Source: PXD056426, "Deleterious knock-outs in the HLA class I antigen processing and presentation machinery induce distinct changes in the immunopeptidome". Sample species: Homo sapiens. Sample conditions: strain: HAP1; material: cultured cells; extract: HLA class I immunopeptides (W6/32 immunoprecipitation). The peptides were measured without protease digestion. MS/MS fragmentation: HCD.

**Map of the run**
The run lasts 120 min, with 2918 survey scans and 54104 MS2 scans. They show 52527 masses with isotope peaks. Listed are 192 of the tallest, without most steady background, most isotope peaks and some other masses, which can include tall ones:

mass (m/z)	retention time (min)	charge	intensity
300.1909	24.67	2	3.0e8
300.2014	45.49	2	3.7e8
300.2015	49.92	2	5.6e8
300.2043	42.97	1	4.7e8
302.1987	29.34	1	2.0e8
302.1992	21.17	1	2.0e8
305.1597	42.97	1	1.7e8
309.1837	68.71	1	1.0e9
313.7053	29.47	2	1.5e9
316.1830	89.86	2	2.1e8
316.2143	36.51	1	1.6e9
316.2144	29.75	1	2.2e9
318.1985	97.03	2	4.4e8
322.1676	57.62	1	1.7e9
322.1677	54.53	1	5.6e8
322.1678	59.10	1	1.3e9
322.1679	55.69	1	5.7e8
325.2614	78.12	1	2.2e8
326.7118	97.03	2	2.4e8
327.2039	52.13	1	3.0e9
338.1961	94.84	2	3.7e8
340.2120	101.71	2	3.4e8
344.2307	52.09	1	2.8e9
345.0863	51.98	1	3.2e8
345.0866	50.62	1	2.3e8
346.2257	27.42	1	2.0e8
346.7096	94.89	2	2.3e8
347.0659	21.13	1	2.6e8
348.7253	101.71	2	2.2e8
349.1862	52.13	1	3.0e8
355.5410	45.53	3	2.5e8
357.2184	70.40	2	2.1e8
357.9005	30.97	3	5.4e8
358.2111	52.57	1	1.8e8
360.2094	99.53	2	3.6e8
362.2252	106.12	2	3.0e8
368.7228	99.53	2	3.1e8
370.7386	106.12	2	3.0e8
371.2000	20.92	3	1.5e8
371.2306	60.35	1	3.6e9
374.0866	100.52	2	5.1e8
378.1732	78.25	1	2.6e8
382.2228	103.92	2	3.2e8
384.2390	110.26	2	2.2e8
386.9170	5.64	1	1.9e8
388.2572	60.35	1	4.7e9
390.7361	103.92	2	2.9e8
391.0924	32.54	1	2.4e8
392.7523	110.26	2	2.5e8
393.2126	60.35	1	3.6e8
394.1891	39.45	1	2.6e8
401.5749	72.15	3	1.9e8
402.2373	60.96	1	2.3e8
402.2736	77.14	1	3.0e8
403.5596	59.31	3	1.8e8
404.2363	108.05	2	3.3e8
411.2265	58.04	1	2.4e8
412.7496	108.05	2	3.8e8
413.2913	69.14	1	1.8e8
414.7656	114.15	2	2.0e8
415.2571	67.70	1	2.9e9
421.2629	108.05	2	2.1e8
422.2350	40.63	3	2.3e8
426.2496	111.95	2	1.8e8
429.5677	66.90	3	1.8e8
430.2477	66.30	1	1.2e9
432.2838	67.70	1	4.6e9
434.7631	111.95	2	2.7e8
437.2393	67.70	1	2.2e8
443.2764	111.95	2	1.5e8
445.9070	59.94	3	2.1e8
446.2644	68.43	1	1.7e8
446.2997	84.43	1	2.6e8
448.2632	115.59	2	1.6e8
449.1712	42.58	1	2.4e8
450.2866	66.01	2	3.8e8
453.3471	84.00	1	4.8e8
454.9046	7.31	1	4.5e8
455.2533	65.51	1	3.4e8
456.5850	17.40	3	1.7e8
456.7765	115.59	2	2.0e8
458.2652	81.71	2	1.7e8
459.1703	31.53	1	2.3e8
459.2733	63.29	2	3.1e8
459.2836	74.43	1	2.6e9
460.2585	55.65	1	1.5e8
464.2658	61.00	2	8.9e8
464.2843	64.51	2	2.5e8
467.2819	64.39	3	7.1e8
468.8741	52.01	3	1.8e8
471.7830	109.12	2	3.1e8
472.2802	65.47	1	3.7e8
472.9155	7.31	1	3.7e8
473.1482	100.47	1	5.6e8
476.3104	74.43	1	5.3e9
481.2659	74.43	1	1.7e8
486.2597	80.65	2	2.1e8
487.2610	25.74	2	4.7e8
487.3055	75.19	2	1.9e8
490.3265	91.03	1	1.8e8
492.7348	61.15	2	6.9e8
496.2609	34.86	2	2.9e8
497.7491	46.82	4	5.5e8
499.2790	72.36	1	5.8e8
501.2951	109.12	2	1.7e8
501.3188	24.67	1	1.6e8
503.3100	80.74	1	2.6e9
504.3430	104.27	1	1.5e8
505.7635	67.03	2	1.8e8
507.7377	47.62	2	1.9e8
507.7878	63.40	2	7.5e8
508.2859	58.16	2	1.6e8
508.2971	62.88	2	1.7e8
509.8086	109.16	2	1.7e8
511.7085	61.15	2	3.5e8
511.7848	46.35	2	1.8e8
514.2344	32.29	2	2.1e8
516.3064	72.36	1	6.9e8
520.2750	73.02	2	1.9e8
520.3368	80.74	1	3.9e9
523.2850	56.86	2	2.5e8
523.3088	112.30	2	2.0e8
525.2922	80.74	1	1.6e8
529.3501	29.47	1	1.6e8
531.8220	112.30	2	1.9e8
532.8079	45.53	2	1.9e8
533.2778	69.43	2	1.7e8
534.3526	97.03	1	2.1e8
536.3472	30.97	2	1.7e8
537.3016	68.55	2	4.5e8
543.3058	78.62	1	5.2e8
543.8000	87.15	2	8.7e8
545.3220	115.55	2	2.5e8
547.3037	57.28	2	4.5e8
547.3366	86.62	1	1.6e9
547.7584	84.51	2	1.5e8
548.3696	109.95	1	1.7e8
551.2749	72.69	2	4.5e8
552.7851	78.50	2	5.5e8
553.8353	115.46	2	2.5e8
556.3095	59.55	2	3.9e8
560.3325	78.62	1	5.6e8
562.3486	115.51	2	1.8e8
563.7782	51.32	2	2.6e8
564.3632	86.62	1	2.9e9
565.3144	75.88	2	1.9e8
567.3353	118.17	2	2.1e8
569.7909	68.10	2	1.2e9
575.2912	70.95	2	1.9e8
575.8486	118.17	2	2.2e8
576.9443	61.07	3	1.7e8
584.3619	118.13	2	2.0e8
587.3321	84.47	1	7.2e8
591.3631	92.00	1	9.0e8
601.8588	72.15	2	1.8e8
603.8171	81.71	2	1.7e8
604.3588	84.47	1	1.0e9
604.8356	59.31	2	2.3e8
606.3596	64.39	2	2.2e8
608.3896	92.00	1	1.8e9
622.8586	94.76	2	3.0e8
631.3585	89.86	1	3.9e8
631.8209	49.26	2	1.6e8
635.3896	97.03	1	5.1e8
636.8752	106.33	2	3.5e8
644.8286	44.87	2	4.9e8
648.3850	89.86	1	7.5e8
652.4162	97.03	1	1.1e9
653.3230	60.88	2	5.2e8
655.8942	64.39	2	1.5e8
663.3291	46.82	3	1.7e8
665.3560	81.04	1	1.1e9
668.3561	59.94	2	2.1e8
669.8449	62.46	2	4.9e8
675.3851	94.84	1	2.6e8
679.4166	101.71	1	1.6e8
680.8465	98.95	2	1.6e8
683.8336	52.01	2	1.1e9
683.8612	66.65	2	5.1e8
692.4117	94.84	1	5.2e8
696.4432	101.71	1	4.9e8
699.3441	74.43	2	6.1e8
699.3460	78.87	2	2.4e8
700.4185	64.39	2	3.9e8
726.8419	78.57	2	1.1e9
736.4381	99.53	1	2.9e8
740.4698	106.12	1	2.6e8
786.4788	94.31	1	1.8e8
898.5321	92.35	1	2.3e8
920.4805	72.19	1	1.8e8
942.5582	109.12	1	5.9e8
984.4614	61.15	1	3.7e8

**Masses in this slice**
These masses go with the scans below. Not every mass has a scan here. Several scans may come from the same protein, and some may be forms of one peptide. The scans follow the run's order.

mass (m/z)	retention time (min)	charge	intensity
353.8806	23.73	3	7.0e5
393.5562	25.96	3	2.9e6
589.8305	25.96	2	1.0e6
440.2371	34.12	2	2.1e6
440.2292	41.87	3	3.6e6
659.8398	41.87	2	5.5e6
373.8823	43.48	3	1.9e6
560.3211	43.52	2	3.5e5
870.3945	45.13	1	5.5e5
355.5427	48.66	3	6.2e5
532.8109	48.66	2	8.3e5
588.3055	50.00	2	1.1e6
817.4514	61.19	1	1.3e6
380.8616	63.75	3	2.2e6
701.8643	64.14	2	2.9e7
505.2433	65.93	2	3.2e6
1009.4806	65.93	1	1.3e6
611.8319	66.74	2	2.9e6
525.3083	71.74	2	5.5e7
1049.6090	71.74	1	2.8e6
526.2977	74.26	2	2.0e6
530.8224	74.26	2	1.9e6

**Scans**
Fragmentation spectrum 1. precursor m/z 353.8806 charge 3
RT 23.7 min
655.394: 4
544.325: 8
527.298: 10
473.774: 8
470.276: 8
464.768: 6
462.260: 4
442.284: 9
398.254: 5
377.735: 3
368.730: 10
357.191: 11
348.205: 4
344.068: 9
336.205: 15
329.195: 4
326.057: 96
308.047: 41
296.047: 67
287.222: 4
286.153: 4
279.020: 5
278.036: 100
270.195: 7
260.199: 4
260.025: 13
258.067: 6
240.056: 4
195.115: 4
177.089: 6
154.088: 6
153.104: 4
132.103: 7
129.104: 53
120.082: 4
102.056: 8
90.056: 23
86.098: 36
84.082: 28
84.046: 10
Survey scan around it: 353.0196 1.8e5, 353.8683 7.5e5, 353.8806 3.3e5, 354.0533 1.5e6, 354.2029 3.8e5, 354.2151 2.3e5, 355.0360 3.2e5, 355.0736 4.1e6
ID: REALKSDKL
Probability: 0.90
Protein: Queuine tRNA-ribosyltransferase accessory subunit 2 (QTRT2, Q9H974)
Ion assignments:
132.103,y1
260.199,y2
462.260,y4
286.153,b2
357.191,b3
470.276,b4
464.768,b8^2
329.195,a3
442.284,a4
348.205,precursor-17^3
84.046,immonium E-18
84.082,immonium K-17
86.098,immonium L/I
102.056,immonium E

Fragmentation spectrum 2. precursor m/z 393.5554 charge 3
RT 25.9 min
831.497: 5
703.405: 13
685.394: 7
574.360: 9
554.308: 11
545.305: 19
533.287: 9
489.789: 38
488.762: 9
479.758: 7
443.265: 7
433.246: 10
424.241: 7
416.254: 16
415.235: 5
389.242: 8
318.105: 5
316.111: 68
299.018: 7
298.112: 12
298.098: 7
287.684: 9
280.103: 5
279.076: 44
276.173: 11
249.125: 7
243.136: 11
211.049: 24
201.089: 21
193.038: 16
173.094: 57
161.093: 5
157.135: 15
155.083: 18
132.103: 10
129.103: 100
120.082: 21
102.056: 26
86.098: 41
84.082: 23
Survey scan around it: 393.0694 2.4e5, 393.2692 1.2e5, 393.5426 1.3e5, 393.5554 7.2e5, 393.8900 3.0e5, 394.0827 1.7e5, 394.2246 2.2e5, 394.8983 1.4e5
ID: AEFKEGKKEL
Probability: 0.99
Protein: Cullin-4B (CUL4B, Q13620)
Ion assignments:
132.103,y1
389.242,y3
574.360,y5
287.684,y5^2
703.405,y6
831.497,y7
416.254,y7^2
489.789,y8^2
554.308,y9^2
201.089,b2
243.136,y2-18
685.394,y6-18
545.305,y9-18^2
173.094,a2
443.265,internal-KEGK
84.082,immonium K-17
86.098,immonium L/I
102.056,immonium E
120.082,immonium F

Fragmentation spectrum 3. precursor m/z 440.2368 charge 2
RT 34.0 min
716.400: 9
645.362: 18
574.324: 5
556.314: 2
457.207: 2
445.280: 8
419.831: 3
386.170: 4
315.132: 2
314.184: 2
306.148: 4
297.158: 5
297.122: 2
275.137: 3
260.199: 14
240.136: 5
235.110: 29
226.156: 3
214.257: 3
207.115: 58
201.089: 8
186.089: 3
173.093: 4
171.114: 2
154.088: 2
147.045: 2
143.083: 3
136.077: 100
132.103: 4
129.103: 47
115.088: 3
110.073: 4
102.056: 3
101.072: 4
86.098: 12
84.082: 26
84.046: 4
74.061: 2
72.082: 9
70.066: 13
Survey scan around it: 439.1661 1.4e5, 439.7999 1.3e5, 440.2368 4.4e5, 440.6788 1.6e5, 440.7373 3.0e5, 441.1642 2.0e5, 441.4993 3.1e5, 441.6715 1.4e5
ID: YAAEGQKL
Probability: 0.99
Protein: Cullin-4B (CUL4B, Q13620)
Ion assignments:
132.103,y1
260.199,y2
445.280,y4
574.324,y5
645.362,y6
716.400,y7
235.110,b2
306.148,b3
556.314,y5-18
207.115,a2
115.088,internal-AA-28
143.083,internal-AA
173.093,internal-AE-28
186.089,internal-GQ
201.089,internal-AE
297.122,internal-EGQ-18
314.184,internal-GQK
315.132,internal-EGQ
386.170,internal-AEGQ
84.046,immonium E-18
84.082,immonium K-17
86.098,immonium L/I
101.072,immonium Q
102.056,immonium E
136.077,immonium Y

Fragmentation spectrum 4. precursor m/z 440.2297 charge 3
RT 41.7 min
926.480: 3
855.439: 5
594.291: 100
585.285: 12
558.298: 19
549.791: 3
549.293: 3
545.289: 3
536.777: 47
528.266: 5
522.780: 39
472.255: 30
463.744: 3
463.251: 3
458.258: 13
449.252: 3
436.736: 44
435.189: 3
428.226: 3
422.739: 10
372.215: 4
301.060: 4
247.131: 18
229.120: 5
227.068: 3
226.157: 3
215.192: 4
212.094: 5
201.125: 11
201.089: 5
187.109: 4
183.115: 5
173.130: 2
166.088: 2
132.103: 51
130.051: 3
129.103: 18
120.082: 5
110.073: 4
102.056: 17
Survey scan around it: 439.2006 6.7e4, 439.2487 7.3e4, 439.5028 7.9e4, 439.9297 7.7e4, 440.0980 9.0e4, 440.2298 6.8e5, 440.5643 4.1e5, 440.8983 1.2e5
ID: RERITSEAEDL
Probability: 0.99
Protein: Proteasome activator complex subunit 3 (PSME3, P61289)
Ion assignments:
132.103,y1
247.131,y2
372.215,b6^2
436.736,b7^2
472.255,b8^2
536.777,b9^2
594.291,b10^2
229.120,y2-18
855.439,b7-17
428.226,b7-17^2
926.480,b8-17
463.251,b8-18^2
463.744,b8-17^2
528.266,b9-17^2
585.285,b10-18^2
201.089,internal-EA
102.056,immonium E

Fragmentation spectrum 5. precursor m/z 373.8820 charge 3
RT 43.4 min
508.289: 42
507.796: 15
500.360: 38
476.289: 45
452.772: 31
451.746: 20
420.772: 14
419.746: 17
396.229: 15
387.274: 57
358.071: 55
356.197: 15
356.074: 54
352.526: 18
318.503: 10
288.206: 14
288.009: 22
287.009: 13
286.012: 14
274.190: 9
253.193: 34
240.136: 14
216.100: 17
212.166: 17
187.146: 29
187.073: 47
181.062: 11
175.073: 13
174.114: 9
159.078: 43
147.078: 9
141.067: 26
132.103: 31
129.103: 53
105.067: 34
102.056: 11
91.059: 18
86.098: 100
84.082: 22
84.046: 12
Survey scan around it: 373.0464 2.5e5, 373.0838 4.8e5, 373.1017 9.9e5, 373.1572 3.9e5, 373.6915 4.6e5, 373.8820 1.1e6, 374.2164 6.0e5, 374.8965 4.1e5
ID: SQM[+15.9949]EKIVRI
Probability: 0.99
Protein: Aspartate aminotransferase, cytoplasmic (GOT1, P17174)
Ion assignments:
132.103,y1
288.206,y2
387.274,y3
500.360,y4
452.772,y7^2
216.100,b2
420.772,y7-64^2
507.796,y8-18^2
508.289,y8-17^2
84.046,immonium E-18
84.082,immonium K-17
86.098,immonium L/I
102.056,immonium E

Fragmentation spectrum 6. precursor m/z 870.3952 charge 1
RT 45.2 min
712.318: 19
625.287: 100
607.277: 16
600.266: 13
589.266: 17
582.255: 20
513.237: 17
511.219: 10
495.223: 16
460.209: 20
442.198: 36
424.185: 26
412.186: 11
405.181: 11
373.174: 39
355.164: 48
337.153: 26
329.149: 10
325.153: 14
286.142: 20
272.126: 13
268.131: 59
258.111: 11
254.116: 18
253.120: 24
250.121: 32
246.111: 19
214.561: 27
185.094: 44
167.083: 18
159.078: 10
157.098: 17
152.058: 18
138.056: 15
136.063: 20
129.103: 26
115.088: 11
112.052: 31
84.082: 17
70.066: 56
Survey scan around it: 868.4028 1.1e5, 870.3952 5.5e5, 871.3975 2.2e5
ID: SASPSTSSF
Probability: 0.90
Protein: Cullin-4B (CUL4B, Q13620)
Ion assignments:
253.120,y2
625.287,y6
712.318,y7
159.078,b2
246.111,b3
607.277,y6-18
325.153,b4-18
412.186,b5-18
513.237,b6-18
600.266,b7-18
254.116,internal-SPS-18
268.131,internal-PST-18
272.126,internal-SPS
286.142,internal-PST
373.174,internal-SPST
460.209,internal-PSTSS
70.066,immonium P

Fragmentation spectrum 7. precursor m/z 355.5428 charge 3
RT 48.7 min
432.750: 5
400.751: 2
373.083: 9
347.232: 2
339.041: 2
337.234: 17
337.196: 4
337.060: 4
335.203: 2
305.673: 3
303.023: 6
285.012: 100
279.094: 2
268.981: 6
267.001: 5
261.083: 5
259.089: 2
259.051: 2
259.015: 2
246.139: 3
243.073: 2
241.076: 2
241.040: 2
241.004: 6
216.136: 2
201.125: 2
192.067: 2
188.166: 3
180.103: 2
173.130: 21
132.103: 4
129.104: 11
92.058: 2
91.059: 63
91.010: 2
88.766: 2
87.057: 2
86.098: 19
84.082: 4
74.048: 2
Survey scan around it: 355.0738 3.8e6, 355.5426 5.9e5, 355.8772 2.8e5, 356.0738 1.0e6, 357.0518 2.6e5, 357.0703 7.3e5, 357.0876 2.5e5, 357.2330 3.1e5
ID: SLM[+15.9949]EKISKL
Probability: 0.90
Protein: Dynamin-binding protein (DNMBP, Q6XZF7)
Ion assignments:
132.103,y1
347.232,y3
432.750,y7^2
201.125,b2
400.751,y7-64^2
173.130,a2
84.082,immonium K-17
86.098,immonium L/I

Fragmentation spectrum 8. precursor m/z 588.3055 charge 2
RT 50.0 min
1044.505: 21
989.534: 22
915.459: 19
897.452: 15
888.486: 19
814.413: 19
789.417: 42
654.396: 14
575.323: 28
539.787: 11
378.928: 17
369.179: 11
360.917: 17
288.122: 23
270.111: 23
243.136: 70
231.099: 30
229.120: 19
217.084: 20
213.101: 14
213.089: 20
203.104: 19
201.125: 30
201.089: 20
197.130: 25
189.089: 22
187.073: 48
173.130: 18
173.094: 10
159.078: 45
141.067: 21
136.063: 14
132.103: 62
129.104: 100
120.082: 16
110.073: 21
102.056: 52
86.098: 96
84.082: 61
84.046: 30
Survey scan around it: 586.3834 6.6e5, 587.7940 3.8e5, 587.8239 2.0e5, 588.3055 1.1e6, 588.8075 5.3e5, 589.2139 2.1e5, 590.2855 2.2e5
ID: GETVAREATEL
Probability: 0.99
Protein: RCC1 domain-containing protein 1 (RCCD1, A6NED2)
Ion assignments:
132.103,y1
789.417,y7
888.486,y8
989.534,y9
187.073,b2
288.122,b3
814.413,b8
915.459,b9
1044.505,b10
243.136,y2-18
270.111,b3-18
369.179,b4-18
897.452,b9-18
159.078,a2
173.094,internal-AT
173.130,internal-TV-28
201.089,internal-EA
201.125,internal-TV
203.104,internal-ET-28
213.089,internal-ET-18
231.099,internal-ET
84.046,immonium E-18
86.098,immonium L/I
102.056,immonium E

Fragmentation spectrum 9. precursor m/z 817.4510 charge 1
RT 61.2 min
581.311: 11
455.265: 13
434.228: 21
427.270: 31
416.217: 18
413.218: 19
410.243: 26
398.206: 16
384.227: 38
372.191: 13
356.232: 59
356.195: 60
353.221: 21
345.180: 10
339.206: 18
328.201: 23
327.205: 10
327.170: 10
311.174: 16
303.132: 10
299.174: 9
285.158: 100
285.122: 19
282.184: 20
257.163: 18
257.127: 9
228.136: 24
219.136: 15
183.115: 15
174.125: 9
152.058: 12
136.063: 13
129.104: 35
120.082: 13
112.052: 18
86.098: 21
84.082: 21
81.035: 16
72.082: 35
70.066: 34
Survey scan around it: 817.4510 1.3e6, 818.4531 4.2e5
ID: GAVGVAGSSL
Probability: 0.60
Runners-up: VANVAGSSL (confidence 0.40)
The fragments do not clearly separate these candidates.
Protein: Protein LSM14 homolog A (LSM14A, Q8ND56), if the peptide is right
Ion assignments for the first candidate:
219.136,y2
434.228,y5
228.136,b3
285.158,b4
384.227,b5
455.265,b6
345.180,y4-18
416.217,y5-18
581.311,b8-18
257.163,a4
356.232,a5
427.270,a6
303.132,internal-AGSS
327.205,internal-AVGV
72.082,immonium V
86.098,immonium L/I

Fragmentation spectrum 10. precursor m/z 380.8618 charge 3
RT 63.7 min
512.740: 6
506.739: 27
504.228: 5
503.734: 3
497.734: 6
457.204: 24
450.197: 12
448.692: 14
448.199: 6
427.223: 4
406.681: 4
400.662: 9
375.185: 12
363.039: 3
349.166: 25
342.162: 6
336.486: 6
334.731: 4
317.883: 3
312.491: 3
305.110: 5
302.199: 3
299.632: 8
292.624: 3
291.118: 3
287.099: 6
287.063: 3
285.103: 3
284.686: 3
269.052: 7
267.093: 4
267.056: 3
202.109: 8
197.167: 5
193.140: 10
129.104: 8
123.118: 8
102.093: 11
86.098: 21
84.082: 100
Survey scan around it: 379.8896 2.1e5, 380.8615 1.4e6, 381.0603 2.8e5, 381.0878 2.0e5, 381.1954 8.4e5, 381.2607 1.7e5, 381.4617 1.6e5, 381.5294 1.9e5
ID: KLSDMYPSTV
Probability: 0.60
Protein: Glutamate receptor-interacting protein 1 (GRIP1, Q9Y3R0), if the peptide is right
Ion assignments:
427.223,b4-17
503.734,b9-17^2
375.185,precursor-17^3
84.082,immonium K-17
86.098,immonium L/I

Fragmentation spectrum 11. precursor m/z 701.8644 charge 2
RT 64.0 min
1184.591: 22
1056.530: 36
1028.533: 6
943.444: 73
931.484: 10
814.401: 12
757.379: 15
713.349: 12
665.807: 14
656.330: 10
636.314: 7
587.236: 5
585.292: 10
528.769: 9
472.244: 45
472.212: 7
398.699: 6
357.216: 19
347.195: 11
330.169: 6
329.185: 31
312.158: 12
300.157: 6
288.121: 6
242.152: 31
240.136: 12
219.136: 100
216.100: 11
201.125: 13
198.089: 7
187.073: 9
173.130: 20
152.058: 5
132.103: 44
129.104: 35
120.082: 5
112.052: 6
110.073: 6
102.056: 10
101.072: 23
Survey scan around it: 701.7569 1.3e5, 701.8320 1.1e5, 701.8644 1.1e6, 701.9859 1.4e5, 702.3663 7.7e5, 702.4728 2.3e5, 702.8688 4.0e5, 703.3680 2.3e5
ID: KEVDPSTGELQSL
Probability: 0.99
Protein: Sequestosome-1 (SQSTM1, Q13501)
Ion assignments:
132.103,y1
219.136,y2
347.195,y3
931.484,y9
357.216,b3
472.244,b4
656.330,b6
757.379,b7
814.401,b8
943.444,b9
1056.530,b10
528.769,b10^2
1184.591,b11
636.314,b12^2
201.125,y2-18
329.185,y3-18
330.169,y3-17
240.136,b2-18
398.699,b8-18^2
1028.533,a10
187.073,internal-GE
198.089,internal-QS-18
216.100,internal-QS
242.152,internal-LQ
288.121,internal-TGE
300.157,internal-GEL
312.158,internal-VDP
472.212,internal-PSTGE
585.292,internal-PSTGEL
101.072,immonium Q
102.056,immonium E

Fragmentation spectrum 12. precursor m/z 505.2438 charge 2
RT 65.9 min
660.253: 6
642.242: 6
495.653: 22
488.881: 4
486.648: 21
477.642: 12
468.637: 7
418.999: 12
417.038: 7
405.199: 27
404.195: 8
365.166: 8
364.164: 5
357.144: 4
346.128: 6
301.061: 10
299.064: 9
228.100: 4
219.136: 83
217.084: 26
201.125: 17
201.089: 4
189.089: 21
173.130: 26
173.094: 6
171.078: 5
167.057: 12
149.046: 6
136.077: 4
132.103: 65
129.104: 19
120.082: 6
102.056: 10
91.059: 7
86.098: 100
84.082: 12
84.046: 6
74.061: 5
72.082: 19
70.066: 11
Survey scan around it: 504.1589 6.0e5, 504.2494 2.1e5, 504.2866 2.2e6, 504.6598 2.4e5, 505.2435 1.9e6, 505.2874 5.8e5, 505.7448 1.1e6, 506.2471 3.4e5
ID: SEESGTSISL
Probability: 0.90
Protein: Adrenocortical dysplasia protein homolog (ACD, Q96AP0)
Ion assignments:
132.103,y1
219.136,y2
217.084,b2
346.128,b3
201.125,y2-18
660.253,b7-18
189.089,a2
74.061,immonium T
84.046,immonium E-18
86.098,immonium L/I
102.056,immonium E

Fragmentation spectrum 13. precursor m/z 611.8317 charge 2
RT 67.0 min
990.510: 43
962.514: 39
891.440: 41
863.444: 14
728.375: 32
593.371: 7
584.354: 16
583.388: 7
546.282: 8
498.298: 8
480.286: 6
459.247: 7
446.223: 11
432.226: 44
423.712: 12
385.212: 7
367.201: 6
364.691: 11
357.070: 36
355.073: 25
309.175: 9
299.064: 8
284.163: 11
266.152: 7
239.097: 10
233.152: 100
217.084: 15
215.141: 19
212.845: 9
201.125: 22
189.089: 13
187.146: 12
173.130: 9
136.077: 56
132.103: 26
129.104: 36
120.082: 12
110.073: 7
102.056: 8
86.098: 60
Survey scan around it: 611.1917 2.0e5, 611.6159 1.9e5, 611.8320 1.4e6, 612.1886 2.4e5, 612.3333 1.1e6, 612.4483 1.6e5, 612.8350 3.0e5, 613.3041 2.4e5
ID: SELRNQYVTL
Probability: 0.99
Protein: Proteasome activator complex subunit 3 (PSME3, P61289)
Ion assignments:
132.103,y1
233.152,y2
217.084,b2
728.375,b6
364.691,b6^2
891.440,b7
446.223,b7^2
990.510,b8
546.282,b9^2
215.141,y2-18
189.089,a2
863.444,a7
962.514,a8
173.130,internal-VT-28
201.125,internal-VT
86.098,immonium L/I
102.056,immonium E
136.077,immonium Y

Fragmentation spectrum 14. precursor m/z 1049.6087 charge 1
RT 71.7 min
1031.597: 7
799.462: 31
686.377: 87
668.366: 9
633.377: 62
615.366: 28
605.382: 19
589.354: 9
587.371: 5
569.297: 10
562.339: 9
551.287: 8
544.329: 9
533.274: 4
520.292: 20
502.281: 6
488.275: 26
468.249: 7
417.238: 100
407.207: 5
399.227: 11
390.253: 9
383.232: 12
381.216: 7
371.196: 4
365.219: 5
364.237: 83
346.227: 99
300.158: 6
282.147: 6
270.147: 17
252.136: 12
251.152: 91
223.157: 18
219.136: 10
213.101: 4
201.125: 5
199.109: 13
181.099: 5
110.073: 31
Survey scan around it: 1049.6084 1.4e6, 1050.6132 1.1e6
ID: HLLPTAPTTV
Probability: 0.99
Protein: Activating transcription factor 7-interacting protein 1 (ATF7IP, Q6VMQ6)
Ion assignments:
219.136,y2
417.238,y4
488.275,y5
686.377,y7
799.462,y8
251.152,b2
364.237,b3
562.339,b5
633.377,b6
201.125,y2-18
399.227,y4-18
668.366,y7-18
544.329,b5-18
615.366,b6-18
223.157,a2
605.382,a6
1031.597,precursor-18
181.099,internal-PT-18
199.109,internal-PT
252.136,internal-PTA-18
270.147,internal-PTA
282.147,internal-PTT-18
300.158,internal-PTT
371.196,internal-TAPT
383.232,internal-LPTA
468.249,internal-PTAPT
569.297,internal-PTAPTT
110.073,immonium H

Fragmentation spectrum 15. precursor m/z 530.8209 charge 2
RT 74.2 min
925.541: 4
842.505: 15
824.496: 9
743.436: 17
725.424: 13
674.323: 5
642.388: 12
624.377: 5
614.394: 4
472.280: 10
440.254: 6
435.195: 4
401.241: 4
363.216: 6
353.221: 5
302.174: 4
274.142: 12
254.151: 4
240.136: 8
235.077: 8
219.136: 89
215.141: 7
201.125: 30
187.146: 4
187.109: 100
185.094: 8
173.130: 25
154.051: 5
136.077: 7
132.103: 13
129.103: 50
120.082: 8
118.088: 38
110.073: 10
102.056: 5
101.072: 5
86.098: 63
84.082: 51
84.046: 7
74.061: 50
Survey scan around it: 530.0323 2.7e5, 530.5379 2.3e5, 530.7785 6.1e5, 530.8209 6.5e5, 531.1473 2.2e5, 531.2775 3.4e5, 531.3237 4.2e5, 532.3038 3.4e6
ID: KTIEGITVTV
Probability: 0.99
Protein: AP-3 complex subunit mu-1 (AP3M1, Q9Y2T2)
Ion assignments:
118.088,y1
219.136,y2
472.280,b4
642.388,b6
743.436,b7
842.505,b8
201.125,y2-18
401.241,y4-18
624.377,b6-18
725.424,b7-18
363.216,b7-18^2
824.496,b8-18
925.541,b9-18
614.394,a6
187.146,internal-TI-28
215.141,internal-TI
302.174,internal-TVT
74.061,immonium T
84.046,immonium E-18
84.082,immonium K-17
86.098,immonium L/I
102.056,immonium E

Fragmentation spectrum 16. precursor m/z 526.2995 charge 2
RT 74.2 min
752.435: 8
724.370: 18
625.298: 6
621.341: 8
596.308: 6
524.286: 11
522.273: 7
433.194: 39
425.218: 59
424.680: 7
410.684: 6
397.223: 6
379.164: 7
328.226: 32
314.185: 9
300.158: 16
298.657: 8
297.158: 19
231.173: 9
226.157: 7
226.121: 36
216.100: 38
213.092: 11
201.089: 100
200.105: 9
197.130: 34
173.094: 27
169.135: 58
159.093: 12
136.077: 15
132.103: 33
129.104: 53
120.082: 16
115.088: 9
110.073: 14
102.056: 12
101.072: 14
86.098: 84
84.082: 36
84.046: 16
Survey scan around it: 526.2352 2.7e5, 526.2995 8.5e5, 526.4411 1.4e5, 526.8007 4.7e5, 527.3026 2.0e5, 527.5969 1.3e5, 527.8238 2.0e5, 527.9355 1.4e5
ID: AEVPQAQPVL
Probability: 0.99
Protein: Aspartate aminotransferase, cytoplasmic (GOT1, P17174)
Ion assignments:
132.103,y1
231.173,y2
328.226,y3
752.435,y7
201.089,b2
300.158,b3
596.308,b6
724.370,b7
173.094,a2
297.158,internal-PQA
425.218,internal-PQAQ
522.273,internal-PQAQP
621.341,internal-PQAQPV
84.046,immonium E-18
86.098,immonium L/I
101.072,immonium Q
102.056,immonium E

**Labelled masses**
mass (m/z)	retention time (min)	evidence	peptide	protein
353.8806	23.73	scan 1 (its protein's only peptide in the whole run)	REALKSDKL	QTRT2 (rests on one peptide)
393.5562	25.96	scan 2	AEFKEGKKEL	CUL4B
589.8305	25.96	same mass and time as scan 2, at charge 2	AEFKEGKKEL	CUL4B
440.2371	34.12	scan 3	YAAEGQKL	CUL4B
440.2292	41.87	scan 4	RERITSEAEDL	PSME3
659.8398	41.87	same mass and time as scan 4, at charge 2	RERITSEAEDL	PSME3
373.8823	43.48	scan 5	SQM[+15.9949]EKIVRI	GOT1
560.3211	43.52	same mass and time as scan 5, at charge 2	SQM[+15.9949]EKIVRI	GOT1
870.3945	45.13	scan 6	SASPSTSSF	CUL4B
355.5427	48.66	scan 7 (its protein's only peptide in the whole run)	SLM[+15.9949]EKISKL	DNMBP (rests on one peptide)
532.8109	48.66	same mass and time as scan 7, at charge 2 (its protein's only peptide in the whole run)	SLM[+15.9949]EKISKL	DNMBP (rests on one peptide)
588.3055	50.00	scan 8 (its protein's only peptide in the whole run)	GETVAREATEL	RCCD1 (rests on one peptide)
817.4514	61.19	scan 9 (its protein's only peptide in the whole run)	GAVGVAGSSL (uncertain)	LSM14A, if the peptide is right (rests on one peptide)
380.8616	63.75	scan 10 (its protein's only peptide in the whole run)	KLSDMYPSTV (uncertain)	GRIP1, if the peptide is right (rests on one peptide)
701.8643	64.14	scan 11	KEVDPSTGELQSL	SQSTM1
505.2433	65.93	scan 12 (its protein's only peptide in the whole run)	SEESGTSISL	ACD (rests on one peptide)
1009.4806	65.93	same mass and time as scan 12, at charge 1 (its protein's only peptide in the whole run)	SEESGTSISL	ACD (rests on one peptide)
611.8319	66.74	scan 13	SELRNQYVTL	PSME3
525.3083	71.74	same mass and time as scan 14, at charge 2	HLLPTAPTTV	ATF7IP
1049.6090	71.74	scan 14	HLLPTAPTTV	ATF7IP
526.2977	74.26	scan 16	AEVPQAQPVL	GOT1
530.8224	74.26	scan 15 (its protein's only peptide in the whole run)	KTIEGITVTV	AP3M1 (rests on one peptide)

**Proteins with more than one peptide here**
- Scans 2, 3 and 6: 3 peptides of Cullin-4B (CUL4B, Q13620). These scans cover residues 93-101, 397-404 and 734-743 of its 913 residues.
- Scans 4 and 13: 2 peptides of Proteasome activator complex subunit 3 (PSME3, P61289). These scans cover residues 19-29 and 222-231 of its 254 residues.
- Scans 5 and 16: 2 peptides of Aspartate aminotransferase, cytoplasmic (GOT1, P17174). These scans cover residues 8-17 and 286-294 of its 413 residues.